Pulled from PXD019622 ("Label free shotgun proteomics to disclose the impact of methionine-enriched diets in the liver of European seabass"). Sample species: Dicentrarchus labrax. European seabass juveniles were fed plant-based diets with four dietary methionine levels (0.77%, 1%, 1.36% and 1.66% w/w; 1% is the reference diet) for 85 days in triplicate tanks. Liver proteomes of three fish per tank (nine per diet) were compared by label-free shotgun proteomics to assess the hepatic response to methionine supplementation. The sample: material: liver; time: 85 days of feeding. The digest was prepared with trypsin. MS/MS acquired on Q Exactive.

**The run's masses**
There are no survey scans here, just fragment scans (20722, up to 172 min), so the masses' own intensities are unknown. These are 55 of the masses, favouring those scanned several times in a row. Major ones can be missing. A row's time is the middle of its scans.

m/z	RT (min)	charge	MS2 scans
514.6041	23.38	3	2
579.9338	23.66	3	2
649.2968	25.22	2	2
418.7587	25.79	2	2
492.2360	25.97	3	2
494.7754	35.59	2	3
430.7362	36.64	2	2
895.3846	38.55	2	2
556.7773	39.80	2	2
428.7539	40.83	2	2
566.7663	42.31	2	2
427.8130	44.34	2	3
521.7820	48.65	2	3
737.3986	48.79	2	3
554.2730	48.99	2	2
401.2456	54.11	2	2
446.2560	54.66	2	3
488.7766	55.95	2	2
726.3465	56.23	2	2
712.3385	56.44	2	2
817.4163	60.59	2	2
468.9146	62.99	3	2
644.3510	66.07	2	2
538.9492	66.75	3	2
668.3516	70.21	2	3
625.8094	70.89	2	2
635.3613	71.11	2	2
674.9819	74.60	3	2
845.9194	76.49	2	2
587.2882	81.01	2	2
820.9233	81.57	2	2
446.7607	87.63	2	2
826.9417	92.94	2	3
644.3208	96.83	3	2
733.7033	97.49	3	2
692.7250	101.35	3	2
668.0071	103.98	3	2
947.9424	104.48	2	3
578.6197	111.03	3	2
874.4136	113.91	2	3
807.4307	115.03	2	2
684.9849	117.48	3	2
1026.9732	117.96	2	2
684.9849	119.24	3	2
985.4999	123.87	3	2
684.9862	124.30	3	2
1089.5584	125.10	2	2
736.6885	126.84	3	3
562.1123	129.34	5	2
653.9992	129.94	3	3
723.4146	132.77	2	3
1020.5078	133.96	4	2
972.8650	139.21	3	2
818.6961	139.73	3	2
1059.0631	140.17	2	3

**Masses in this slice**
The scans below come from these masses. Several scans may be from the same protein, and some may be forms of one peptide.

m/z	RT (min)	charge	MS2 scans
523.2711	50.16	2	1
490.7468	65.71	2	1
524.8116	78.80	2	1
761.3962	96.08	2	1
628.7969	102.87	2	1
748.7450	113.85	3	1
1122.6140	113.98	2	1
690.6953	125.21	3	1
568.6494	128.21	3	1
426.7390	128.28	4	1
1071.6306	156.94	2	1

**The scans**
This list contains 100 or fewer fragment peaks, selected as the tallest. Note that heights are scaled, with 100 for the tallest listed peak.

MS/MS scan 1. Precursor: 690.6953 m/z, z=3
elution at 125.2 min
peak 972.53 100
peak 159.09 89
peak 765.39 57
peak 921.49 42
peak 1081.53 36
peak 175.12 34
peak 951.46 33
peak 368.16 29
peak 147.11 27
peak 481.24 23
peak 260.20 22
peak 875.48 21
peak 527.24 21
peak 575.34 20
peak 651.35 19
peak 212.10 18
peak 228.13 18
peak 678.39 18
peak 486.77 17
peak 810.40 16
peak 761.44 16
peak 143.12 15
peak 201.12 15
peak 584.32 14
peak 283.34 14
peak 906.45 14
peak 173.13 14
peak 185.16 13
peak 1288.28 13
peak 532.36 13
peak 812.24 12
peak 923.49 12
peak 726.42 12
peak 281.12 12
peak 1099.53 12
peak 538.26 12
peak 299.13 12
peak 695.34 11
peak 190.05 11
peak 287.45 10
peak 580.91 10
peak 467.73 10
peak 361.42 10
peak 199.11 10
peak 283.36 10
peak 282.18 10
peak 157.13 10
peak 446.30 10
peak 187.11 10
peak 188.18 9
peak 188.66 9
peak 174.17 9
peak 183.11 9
Fragment ions:
147.11: y1 +K
260.20: y2 +L
446.30: y4 +SV
575.34: y5 +E
761.44: y7 +SV
875.48: y8 +N
972.53: y9 +P
486.77: y9++
368.16: b3 +TEH
481.24: b4 +L
538.26: b5 +G
651.35: b6 +L
765.39: b7 +N
951.46: b8 +W
187.11: internal-SV
212.10: internal-PN
228.13: internal-LN
281.12: internal-PNS-H2O
299.13: internal-PNS
527.24: internal-PNSVE
159.09: imm(W)
Best hit: TEHLGLNWFPNSVESVLK (confidence 99%)
Source protein: Proteasome activator complex subunit 4 (psme4a, A0A8C4GY46)

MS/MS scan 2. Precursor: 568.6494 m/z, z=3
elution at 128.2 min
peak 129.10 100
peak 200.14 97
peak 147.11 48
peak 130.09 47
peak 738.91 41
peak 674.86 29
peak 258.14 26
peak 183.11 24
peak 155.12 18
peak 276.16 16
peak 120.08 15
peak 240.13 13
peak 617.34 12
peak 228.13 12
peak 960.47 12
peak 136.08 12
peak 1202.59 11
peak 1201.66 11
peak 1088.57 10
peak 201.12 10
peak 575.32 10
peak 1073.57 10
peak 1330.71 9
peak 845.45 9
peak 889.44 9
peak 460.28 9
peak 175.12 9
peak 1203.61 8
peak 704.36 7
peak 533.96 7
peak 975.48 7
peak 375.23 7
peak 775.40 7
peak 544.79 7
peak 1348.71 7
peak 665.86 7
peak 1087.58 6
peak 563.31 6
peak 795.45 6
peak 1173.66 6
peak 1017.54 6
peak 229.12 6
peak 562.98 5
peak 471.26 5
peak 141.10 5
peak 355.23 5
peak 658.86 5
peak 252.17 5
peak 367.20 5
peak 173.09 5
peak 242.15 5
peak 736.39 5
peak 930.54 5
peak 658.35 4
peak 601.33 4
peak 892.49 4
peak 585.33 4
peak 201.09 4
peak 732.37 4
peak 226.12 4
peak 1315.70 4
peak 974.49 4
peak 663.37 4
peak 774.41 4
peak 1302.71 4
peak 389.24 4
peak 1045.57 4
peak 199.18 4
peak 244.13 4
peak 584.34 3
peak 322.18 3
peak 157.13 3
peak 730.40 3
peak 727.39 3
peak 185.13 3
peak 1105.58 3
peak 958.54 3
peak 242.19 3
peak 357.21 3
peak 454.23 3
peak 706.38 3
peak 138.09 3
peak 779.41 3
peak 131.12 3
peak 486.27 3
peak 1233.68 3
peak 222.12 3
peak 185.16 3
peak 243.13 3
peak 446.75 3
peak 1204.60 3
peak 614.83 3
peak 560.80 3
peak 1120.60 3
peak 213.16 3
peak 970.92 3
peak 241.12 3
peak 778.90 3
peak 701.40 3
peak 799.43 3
Fragment ions:
147.11: y1 +K
276.16: y2 +E
389.24: y3 +L
460.28: y4 +A
736.39: y6 +FE
892.49: y7 +R
446.75: y7++
1120.60: y9 +LD
560.80: y9++
1233.68: y10 +L
617.34: y10++
1348.71: y11 +D
674.86: y11++
738.91: y12++ +K
795.45: y13++ +L
228.13: b2 +NL
471.26: b4 +KD
584.34: b5 +L
1315.70: b11
658.35: b11++
779.41: b13++ +LE
129.10: y1-H2O
130.09: y1-NH3
258.14: y2-H2O
1330.71: y11-H2O
665.86: y11-H2O++
454.23: b4-NH3
706.38: b12-NH3++
200.14: a2
562.98: parent-NH3+++
157.13: internal-AL-CO
173.09: internal-EA-CO
185.13: internal-AL
201.09: internal-EA
201.12: internal-DL-CO
229.12: internal-DL
242.19: internal-LK
243.13: internal-LE
244.13: internal-KD
357.21: internal-LKD
120.08: imm(F)
563.31: parent-NH3+++ isotope
658.86: b11++ isotope
Best hit: NLKDLLDRFEALEK (confidence 99%)
Source protein: glutathione transferase (A0A8C4HZ74)
Likely interfering peptide: LQLIMEAEAEAESIR (3+, m/z 568.30): y1 175.12, b2 242.15, b3 355.23, y3 375.23, y5 575.32, y6 704.36, y7 775.40

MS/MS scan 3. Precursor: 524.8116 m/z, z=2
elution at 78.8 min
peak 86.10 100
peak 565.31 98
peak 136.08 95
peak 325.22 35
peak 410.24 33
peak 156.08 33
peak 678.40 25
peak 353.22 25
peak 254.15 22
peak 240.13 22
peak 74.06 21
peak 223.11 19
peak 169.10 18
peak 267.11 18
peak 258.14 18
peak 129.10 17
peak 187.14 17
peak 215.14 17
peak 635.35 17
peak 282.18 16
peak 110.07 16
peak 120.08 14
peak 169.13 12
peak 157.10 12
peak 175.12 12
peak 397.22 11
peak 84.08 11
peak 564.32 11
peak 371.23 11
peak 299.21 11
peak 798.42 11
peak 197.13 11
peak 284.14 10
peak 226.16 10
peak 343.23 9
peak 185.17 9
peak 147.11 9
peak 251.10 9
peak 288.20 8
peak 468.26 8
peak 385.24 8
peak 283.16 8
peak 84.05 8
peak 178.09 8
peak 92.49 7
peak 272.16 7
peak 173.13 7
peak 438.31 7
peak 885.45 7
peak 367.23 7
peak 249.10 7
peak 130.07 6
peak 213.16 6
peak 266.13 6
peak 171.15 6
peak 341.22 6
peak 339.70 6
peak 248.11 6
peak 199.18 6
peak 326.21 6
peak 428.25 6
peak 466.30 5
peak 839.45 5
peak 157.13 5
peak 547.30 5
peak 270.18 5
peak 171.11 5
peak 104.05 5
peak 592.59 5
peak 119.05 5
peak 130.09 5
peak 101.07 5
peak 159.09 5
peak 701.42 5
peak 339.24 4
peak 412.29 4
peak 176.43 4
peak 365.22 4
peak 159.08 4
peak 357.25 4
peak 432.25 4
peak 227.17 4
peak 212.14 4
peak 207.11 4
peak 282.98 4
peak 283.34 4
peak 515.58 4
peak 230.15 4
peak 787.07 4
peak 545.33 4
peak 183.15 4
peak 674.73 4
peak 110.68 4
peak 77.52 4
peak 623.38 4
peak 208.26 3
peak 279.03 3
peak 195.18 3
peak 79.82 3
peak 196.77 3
Fragment ions:
156.08: y1 +H
284.14: y2 +Q
397.22: y3 +L
468.26: y4 +A
565.31: y5 +P
283.16: y5++
678.40: y6 +L
339.70: y6++
157.10: b2 +VG
258.14: b3 +T
371.23: b4 +I
266.13: y2-H2O
267.11: y2-NH3
240.13: b3-H2O
353.22: b4-H2O
466.30: b5-H2O
129.10: a2
230.15: a3
343.23: a4
254.15: internal-GTI-H2O
272.16: internal-GTI
282.18: internal-LPA
385.24: internal-GTIL
410.24: internal-PALQ
74.06: imm(T)
84.05: imm(Q-NH3)
86.10: imm(L/I)
101.07: imm(Q)
110.07: imm(H)
Best hit: VGTILPALQH (confidence 99%)
Source protein: Fumarylacetoacetase (fah, A0A8C4E9U9)

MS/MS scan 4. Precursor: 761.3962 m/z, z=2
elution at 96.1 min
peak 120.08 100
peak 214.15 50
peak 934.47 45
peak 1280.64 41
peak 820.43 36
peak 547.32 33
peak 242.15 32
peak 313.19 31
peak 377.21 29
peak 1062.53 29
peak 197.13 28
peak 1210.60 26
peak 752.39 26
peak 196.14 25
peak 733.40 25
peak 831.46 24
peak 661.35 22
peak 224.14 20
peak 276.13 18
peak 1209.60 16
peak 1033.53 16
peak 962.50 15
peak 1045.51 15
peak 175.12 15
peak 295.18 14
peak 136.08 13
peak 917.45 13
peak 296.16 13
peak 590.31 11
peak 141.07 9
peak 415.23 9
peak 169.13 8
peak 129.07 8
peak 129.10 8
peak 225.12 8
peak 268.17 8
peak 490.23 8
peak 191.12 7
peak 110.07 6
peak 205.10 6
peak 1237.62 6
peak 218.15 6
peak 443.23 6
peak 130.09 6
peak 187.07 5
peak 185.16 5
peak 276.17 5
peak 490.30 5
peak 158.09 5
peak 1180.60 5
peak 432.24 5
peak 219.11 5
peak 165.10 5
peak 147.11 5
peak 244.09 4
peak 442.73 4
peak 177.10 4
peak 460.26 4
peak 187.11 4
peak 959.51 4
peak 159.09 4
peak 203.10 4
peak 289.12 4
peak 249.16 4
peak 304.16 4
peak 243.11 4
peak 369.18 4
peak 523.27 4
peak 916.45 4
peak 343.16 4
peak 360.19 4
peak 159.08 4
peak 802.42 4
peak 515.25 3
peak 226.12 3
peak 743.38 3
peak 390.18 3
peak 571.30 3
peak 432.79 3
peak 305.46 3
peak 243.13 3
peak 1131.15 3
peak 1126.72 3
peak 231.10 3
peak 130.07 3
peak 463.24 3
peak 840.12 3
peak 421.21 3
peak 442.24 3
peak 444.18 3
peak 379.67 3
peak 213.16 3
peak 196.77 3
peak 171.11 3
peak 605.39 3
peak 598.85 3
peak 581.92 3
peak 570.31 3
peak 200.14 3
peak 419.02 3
Fragment ions:
175.12: y1 +R
276.17: y2 +T
377.21: y3 +T
490.30: y4 +I
547.32: y5 +G
733.40: y6 +W
820.43: y7 +S
934.47: y8 +N
1062.53: y9 +Q
1209.60: y10 +F
1280.64: y11 +A
242.15: b2 +QL
313.19: b3 +A
460.26: b4 +F
158.09: y1-NH3
360.19: y3-NH3
802.42: y7-H2O
917.45: y8-NH3
1045.51: y9-NH3
224.14: b2-H2O
225.12: b2-NH3
295.18: b3-H2O
296.16: b3-NH3
442.24: b4-H2O
443.23: b4-NH3
570.31: b5-H2O
214.15: a2
752.39: parent-H2O++
171.11: internal-GI
191.12: internal-AF-CO
203.10: internal-TT
219.11: internal-AF
243.11: internal-QN
276.13: internal-FQ
390.18: internal-FQN
120.08: imm(F)
159.09: imm(W)
Best hit: QLAFQNSWGITTR (confidence 99%)
Source protein: Bifunctional glutamate/proline--tRNA ligase (eprs1, A0A8C4NRT5)

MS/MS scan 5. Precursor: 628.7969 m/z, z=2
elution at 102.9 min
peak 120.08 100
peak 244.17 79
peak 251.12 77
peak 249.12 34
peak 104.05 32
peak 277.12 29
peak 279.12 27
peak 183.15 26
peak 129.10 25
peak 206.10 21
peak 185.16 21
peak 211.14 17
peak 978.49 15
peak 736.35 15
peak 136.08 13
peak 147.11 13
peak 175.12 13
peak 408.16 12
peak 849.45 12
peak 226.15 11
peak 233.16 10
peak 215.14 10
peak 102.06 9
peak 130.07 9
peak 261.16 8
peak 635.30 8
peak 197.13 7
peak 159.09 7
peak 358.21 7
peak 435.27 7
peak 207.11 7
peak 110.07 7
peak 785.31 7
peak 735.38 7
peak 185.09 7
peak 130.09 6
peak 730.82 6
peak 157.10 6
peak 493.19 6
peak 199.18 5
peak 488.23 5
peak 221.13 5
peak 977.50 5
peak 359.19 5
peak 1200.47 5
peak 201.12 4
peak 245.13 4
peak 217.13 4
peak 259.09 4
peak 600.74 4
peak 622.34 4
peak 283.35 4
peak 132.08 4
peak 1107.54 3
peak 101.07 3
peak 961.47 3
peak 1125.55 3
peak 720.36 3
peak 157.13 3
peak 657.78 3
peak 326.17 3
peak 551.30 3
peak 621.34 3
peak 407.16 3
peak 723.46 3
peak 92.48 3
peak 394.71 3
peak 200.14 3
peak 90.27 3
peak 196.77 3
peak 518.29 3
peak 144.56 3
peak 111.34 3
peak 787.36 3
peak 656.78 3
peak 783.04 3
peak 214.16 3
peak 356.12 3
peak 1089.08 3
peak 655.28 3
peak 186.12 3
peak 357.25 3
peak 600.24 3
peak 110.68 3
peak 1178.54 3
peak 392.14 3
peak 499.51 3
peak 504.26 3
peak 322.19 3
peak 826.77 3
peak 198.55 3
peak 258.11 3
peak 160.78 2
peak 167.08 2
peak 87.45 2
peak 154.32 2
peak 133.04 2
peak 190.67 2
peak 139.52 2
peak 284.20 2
Fragment ions:
147.11: y1 +K
244.17: y2 +P
359.19: y3 +D
488.23: y4 +E
635.30: y5 +F
736.35: y6 +T
1125.55: y9 +FEI
279.12: b2 +MF
408.16: b3 +E
129.10: y1-H2O
130.09: y1-NH3
226.15: y2-H2O
1107.54: y9-H2O
251.12: a2
197.13: internal-IT-H2O
215.14: internal-IT
221.13: internal-TF-CO
249.12: internal-TF
392.14: internal-FED
493.19: internal-TFED
102.06: imm(E)
104.05: imm(M)
120.08: imm(F)
Best hit: MFEITFEDPK (confidence 99%)
Source protein: Bifunctional glutamate/proline--tRNA ligase (eprs1, A0A8C4NRT5)
Likely interfering peptide: FEELNADLFR (2+, m/z 627.31): y1 175.12, b2 277.12, y2 322.19, y3 435.27, y5 621.34, y6 735.38, y8 977.50

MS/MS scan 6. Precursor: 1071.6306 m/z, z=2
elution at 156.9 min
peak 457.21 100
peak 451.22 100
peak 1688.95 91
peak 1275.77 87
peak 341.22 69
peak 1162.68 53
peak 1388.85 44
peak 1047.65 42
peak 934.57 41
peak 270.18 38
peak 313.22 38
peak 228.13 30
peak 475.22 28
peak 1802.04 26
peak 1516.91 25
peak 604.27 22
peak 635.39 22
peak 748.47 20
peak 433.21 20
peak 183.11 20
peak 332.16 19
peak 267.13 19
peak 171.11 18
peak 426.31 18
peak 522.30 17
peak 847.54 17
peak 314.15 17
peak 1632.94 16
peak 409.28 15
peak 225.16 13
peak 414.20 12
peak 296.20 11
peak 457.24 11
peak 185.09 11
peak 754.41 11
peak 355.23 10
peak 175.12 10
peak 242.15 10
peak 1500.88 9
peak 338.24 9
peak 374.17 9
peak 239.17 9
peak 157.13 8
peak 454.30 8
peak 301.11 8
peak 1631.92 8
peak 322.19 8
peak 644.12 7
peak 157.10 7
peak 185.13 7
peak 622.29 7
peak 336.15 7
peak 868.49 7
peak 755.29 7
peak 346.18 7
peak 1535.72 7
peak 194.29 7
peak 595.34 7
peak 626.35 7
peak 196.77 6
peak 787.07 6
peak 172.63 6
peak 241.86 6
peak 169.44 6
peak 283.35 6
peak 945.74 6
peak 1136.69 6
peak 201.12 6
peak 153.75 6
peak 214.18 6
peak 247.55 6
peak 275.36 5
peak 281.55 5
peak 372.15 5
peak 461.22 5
Fragment ions:
175.12: y1 +R
322.19: y2 +F
522.30: y4 +SL
635.39: y5 +L
748.47: y6 +I
847.54: y7 +V
934.57: y8 +S
1047.65: y9 +L
1162.68: y10 +D
1275.77: y11 +L
1388.85: y12 +I
1516.91: y13 +Q
1631.92: y14 +D
1688.95: y15 +G
1802.04: y16 +I
171.11: b2 +IG
270.18: b3 +V
341.22: b4 +A
454.30: b5 +I
626.35: b7 +GD
754.41: b8 +Q
313.22: a4
426.31: a5
157.10: internal-GV
157.13: internal-AI-CO
183.11: internal-LS-H2O
185.13: internal-AI
201.12: internal-LS
228.13: internal-GVA
242.15: internal-QI
301.11: internal-GDQ
355.23: internal-QIL
414.20: internal-IGDQ
Best hit: IGVAIGDQILDLSVILSLFR (confidence 99%)
Source protein: Fumarylacetoacetase (fah, A0A8C4E9U9)

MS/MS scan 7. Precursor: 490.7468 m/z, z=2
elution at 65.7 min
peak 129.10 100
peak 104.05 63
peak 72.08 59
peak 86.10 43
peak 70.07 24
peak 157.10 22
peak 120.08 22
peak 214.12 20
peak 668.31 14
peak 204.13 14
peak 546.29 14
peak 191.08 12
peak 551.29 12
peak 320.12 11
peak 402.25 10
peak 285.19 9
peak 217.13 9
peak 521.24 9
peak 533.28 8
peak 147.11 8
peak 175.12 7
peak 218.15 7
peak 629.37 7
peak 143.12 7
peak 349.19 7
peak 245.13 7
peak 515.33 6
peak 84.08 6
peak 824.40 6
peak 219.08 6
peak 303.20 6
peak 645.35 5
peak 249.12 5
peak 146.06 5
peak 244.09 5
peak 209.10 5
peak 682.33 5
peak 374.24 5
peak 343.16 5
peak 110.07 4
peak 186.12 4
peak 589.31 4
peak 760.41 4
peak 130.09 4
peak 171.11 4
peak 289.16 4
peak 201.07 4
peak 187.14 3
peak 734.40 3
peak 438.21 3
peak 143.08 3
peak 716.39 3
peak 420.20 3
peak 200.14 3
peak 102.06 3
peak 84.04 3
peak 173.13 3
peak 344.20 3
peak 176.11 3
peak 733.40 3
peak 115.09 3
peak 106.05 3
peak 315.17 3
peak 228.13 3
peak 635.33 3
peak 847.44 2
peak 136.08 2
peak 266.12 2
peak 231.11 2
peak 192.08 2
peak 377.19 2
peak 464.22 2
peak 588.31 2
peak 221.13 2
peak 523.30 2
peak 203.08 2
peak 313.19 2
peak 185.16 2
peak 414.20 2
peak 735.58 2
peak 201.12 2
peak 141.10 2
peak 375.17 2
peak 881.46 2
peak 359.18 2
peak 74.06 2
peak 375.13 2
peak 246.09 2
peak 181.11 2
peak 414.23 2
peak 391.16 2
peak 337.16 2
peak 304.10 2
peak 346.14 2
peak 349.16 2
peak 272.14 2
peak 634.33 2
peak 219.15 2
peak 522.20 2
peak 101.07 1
Fragment ions:
147.11: y1 +K
218.15: y2 +A
349.19: y3 +M
464.22: y4 +D
521.24: y5 +G
668.31: y6 +F
824.40: y8 +GV
157.10: b2 +GV
214.12: b3 +G
313.19: b4 +V
130.09: y1-NH3
200.14: y2-H2O
201.12: y2-NH3
129.10: a2
186.12: a3
285.19: a4
203.08: internal-MA
304.10: internal-GDM
320.12: internal-FGD
375.13: internal-GDMA
72.08: imm(V)
84.08: imm(K-NH3)
104.05: imm(M)
120.08: imm(F)
Best hit: GVGVFGDMAK (confidence 99%)
Source protein: Methionine--tRNA ligase, cytoplasmic (mars1, A0A8C4E8Q1)
Likely interfering peptide: AHGATIMAAVGDAVGK (3+, m/z 490.26): y2 204.13, b2 209.10, b3 266.12, y3 303.20, b4 337.16, y4 374.24, b5 438.21, y6 546.29, b6 551.29, y7 645.35, b7 682.33, y8 716.39

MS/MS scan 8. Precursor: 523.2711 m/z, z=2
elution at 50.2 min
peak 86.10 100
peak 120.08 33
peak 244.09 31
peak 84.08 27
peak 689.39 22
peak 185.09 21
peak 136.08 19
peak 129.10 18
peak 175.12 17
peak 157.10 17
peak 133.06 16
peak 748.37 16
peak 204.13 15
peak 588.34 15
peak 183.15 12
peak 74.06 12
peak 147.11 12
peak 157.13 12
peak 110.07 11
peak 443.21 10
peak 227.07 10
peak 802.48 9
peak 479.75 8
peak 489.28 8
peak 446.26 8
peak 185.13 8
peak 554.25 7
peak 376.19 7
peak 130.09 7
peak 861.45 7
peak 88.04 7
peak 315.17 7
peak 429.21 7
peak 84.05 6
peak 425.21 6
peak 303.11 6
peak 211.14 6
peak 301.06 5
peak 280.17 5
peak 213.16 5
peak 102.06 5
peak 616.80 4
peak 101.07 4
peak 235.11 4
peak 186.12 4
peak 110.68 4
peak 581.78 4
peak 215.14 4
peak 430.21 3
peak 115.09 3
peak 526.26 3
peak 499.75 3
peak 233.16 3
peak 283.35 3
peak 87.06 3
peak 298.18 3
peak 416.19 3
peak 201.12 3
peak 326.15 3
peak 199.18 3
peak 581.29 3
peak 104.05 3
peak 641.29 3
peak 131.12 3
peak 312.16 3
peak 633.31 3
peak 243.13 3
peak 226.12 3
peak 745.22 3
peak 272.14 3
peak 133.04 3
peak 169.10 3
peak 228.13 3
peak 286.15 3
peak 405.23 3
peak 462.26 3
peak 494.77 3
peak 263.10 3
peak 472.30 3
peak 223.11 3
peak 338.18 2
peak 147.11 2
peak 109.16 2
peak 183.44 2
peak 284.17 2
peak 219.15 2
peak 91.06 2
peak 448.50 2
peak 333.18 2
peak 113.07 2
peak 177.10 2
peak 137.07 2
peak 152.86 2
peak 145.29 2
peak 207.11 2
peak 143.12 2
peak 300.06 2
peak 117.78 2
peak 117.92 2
Fragment ions:
147.11: y1 +K
204.13: y2 +G
333.18: y3 +E
446.26: y4 +L
748.37: y7 +C(cam)AA
861.45: y8 +I
479.75: y9++ +P
185.09: b2 +SP
298.18: b3 +I
129.10: y1-H2O
130.09: y1-NH3
186.12: y2-H2O
315.17: y3-H2O
280.17: b3-H2O
157.10: a2
303.11: internal-C(cam)AA
416.19: internal-IC(cam)AA
84.05: imm(E-H2O)
84.08: imm(K-NH3)
86.10: imm(L/I)
102.06: imm(E)
133.04: imm(C(cam))
Best hit: SPIC(cam)AALEGK (confidence 99%)
Source protein: NAD-dependent protein deacylase sirtuin-5, mitochondrial (sirt5, A0A8C4GUS0)

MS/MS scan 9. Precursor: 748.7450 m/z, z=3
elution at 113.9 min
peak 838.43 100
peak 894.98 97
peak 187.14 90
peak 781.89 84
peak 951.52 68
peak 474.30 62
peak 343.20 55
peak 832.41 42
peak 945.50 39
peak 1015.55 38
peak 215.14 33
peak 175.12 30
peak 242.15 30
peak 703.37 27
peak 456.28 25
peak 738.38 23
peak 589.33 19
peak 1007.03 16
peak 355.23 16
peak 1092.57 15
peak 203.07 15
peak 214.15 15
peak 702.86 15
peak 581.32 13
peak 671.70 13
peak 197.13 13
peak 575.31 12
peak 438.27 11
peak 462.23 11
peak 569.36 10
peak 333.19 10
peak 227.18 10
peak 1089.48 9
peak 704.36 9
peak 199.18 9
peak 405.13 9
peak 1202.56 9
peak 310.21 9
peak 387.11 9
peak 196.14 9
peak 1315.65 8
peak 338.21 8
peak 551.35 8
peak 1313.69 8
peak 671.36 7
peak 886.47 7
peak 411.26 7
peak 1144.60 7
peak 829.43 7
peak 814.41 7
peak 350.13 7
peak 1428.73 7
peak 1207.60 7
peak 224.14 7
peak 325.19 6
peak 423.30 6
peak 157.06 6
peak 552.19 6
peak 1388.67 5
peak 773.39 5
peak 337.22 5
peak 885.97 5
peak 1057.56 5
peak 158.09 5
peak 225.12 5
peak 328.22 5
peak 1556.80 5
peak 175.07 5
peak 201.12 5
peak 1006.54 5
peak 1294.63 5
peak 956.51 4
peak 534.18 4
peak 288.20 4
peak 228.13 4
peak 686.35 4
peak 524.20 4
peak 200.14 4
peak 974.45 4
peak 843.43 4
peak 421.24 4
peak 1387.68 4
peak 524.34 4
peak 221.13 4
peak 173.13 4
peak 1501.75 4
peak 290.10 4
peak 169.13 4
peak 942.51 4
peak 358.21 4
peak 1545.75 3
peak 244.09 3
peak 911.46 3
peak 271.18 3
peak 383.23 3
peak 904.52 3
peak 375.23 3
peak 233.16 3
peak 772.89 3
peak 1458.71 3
Fragment ions:
175.12: y1 +R
288.20: y2 +L
375.23: y3 +S
474.30: y4 +V
589.33: y5 +D
704.36: y6 +D
581.32: y10++
702.86: y12++ +NE
738.38: y13++ +A
781.89: y14++ +S
838.43: y15++ +L
894.98: y16++ +L
951.52: y17++ +L
1015.55: y18++ +Q
215.14: b2 +TL
343.20: b3 +Q
456.28: b4 +L
569.36: b5 +L
885.97: b16++
158.09: y1-NH3
271.18: y2-NH3
358.21: y3-NH3
686.35: y6-H2O
843.43: y7-NH3
956.51: y8-NH3
1057.56: y9-NH3
1144.60: y10-NH3
1387.68: y12-NH3
1458.71: y13-NH3
1545.75: y14-NH3
772.89: y14-H2O++
773.39: y14-NH3++
829.43: y15-H2O++
886.47: y16-NH3++
942.51: y17-H2O++
1006.54: y18-H2O++
1007.03: y18-NH3++
197.13: b2-H2O
325.19: b3-H2O
438.27: b4-H2O
551.35: b5-H2O
187.14: a2
173.13: internal-LS-CO
199.18: internal-LL-CO
201.12: internal-LS
214.15: internal-LQ-CO
227.18: internal-LL
242.15: internal-LQ
244.09: internal-NE
355.23: internal-LQL
1388.67: y12-NH3 isotope
Best hit: TLQLLLSANESTLRDDVSLR (confidence 99%)
Source protein: Fumarylacetoacetase (fah, A0A8C4E9U9)
Likely interfering peptide: SDSDFLEQLESAR (2+, m/z 748.85): b2 203.07, b3 290.10, y3 333.19, b4 405.13, y4 462.23, b5 552.19, y5 575.31, y6 703.37, y7 832.41, y8 945.50, y9 1092.57, y10 1207.60, y11 1294.63

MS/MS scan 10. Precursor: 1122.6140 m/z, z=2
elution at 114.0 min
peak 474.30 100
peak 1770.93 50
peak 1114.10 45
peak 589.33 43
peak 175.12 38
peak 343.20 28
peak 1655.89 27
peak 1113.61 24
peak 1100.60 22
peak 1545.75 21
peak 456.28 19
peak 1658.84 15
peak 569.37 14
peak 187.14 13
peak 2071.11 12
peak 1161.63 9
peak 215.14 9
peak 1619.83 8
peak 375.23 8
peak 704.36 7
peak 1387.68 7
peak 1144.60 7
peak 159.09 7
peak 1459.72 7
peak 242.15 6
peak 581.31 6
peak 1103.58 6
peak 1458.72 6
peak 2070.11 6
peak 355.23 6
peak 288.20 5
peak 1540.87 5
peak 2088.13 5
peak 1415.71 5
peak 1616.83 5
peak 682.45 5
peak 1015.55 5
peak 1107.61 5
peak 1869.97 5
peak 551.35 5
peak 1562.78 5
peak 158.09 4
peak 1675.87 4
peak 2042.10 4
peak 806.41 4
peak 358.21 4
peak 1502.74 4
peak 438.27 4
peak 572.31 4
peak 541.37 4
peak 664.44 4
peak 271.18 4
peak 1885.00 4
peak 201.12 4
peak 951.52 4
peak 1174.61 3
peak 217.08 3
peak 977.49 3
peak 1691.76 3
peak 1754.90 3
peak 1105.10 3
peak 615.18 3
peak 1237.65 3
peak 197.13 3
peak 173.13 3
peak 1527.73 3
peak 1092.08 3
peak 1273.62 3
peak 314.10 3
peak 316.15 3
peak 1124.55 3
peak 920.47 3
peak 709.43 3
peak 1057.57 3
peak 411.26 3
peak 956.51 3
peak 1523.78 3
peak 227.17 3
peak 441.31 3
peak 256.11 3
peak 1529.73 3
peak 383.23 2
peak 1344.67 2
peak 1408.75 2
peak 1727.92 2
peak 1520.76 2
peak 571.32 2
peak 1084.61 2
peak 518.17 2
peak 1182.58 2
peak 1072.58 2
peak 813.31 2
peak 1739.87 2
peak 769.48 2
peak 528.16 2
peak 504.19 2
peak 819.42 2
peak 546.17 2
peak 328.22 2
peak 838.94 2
Same neutral mass as scan 9, at another charge and at about the same time. The peaks in common include scan 9's y2, y3, y4, y5, y6, y10++, y17++ and y18++.
Fragment ions:
175.12: y1 +R
288.20: y2 +L
375.23: y3 +S
474.30: y4 +V
589.33: y5 +D
704.36: y6 +D
1161.63: y10
581.31: y10++
1562.78: y14
1675.87: y15 +L
951.52: y17++ +LL
1015.55: y18++ +Q
215.14: b2 +TL
343.20: b3 +Q
456.28: b4 +L
569.37: b5 +L
682.45: b6 +L
769.48: b7 +S
1540.87: b14
1655.89: b15 +D
1770.93: b16 +D
2070.11: b19 +VSL
158.09: y1-NH3
271.18: y2-NH3
358.21: y3-NH3
571.32: y5-H2O
572.31: y5-NH3
956.51: y8-NH3
1057.57: y9-NH3
1144.60: y10-NH3
1387.68: y12-NH3
1458.72: y13-NH3
1545.75: y14-NH3
1658.84: y15-NH3
1885.00: y17-NH3
197.13: b2-H2O
438.27: b4-H2O
551.35: b5-H2O
664.44: b6-H2O
187.14: a2
541.37: a5
2042.10: a19
1113.61: parent-H2O++
1114.10: parent-NH3++
173.13: internal-LS-CO
201.12: internal-LS
217.08: internal-ES
227.17: internal-LL
242.15: internal-LQ
355.23: internal-LQL
1459.72: y13-NH3 isotope
2071.11: b19 isotope
Best hit: TLQLLLSANESTLRDDVSLR (confidence 99%)
Source protein: Fumarylacetoacetase (fah, A0A8C4E9U9)

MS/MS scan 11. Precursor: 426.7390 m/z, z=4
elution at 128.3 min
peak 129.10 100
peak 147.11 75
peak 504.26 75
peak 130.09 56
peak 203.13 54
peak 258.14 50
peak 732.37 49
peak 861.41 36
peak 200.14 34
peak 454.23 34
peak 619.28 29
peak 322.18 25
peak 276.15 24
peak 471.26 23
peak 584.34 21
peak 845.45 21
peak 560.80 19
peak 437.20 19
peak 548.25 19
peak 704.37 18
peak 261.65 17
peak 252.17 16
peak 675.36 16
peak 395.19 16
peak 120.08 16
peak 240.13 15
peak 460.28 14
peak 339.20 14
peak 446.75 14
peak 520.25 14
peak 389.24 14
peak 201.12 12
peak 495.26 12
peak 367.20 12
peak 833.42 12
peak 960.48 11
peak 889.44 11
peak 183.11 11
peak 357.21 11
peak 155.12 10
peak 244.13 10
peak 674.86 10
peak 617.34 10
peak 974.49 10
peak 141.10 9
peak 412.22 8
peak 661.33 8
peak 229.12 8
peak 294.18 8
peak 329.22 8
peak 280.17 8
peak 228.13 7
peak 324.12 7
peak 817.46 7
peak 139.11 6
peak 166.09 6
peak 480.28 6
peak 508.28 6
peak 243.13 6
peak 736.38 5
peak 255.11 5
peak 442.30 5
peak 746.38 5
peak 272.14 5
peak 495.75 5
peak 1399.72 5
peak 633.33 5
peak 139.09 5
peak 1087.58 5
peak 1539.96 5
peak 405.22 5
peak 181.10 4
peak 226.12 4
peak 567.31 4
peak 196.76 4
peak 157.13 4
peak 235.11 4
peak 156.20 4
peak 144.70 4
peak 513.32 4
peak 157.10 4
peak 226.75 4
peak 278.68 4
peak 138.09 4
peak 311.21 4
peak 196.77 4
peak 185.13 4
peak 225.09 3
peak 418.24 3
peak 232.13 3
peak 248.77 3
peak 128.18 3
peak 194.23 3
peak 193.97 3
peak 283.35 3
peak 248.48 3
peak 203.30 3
Same neutral mass as scan 2, at another charge and at about the same time. Shared peaks include that scan's y2, y3, y4, y6, y7++, y9++, y10++ and y11++.
Fragment ions:
147.11: y1 +K
276.15: y2 +E
389.24: y3 +L
460.28: y4 +A
736.38: y6 +FE
446.75: y7++ +R
504.26: y8++ +D
560.80: y9++ +L
617.34: y10++ +L
674.86: y11++ +D
228.13: b2 +NL
471.26: b4 +KD
584.34: b5 +L
129.10: y1-H2O
130.09: y1-NH3
258.14: y2-H2O
495.26: y8-H2O++
495.75: y8-NH3++
339.20: b3-NH3
454.23: b4-NH3
567.31: b5-NH3
200.14: a2
357.21: internal-LKD
548.25: internal-DRFE
120.08: imm(F)
675.36: y11++ isotope
Best hit: NLKDLLDRFEALEK (confidence 99%)
Source protein: glutathione transferase (A0A8C4HZ74)

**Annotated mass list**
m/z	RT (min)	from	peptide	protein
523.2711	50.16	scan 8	SPIC(cam)AALEGK	sirt5
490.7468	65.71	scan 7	GVGVFGDMAK	mars1
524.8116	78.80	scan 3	VGTILPALQH	fah
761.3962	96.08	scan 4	QLAFQNSWGITTR	eprs1
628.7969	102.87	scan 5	MFEITFEDPK	eprs1
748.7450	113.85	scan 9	TLQLLLSANESTLRDDVSLR	fah
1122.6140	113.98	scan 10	TLQLLLSANESTLRDDVSLR	fah
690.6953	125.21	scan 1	TEHLGLNWFPNSVESVLK	psme4a
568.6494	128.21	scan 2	NLKDLLDRFEALEK	glutathione transferase (A0A8C4HZ74)
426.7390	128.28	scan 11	NLKDLLDRFEALEK	glutathione transferase (A0A8C4HZ74)
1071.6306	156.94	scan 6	IGVAIGDQILDLSVILSLFR	fah

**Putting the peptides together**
- Scans 3, 6, 9 and 10: 3 peptides of Fumarylacetoacetase (fah, A0A8C4E9U9). These scans cover residues 53-72, 105-124 and 429-438 of its 438 residues.
- Scans 4 and 5: 2 peptides of Bifunctional glutamate/proline--tRNA ligase (eprs1, A0A8C4NRT5). These scans cover residues 1426-1435 and 1441-1453 of its 1687 residues.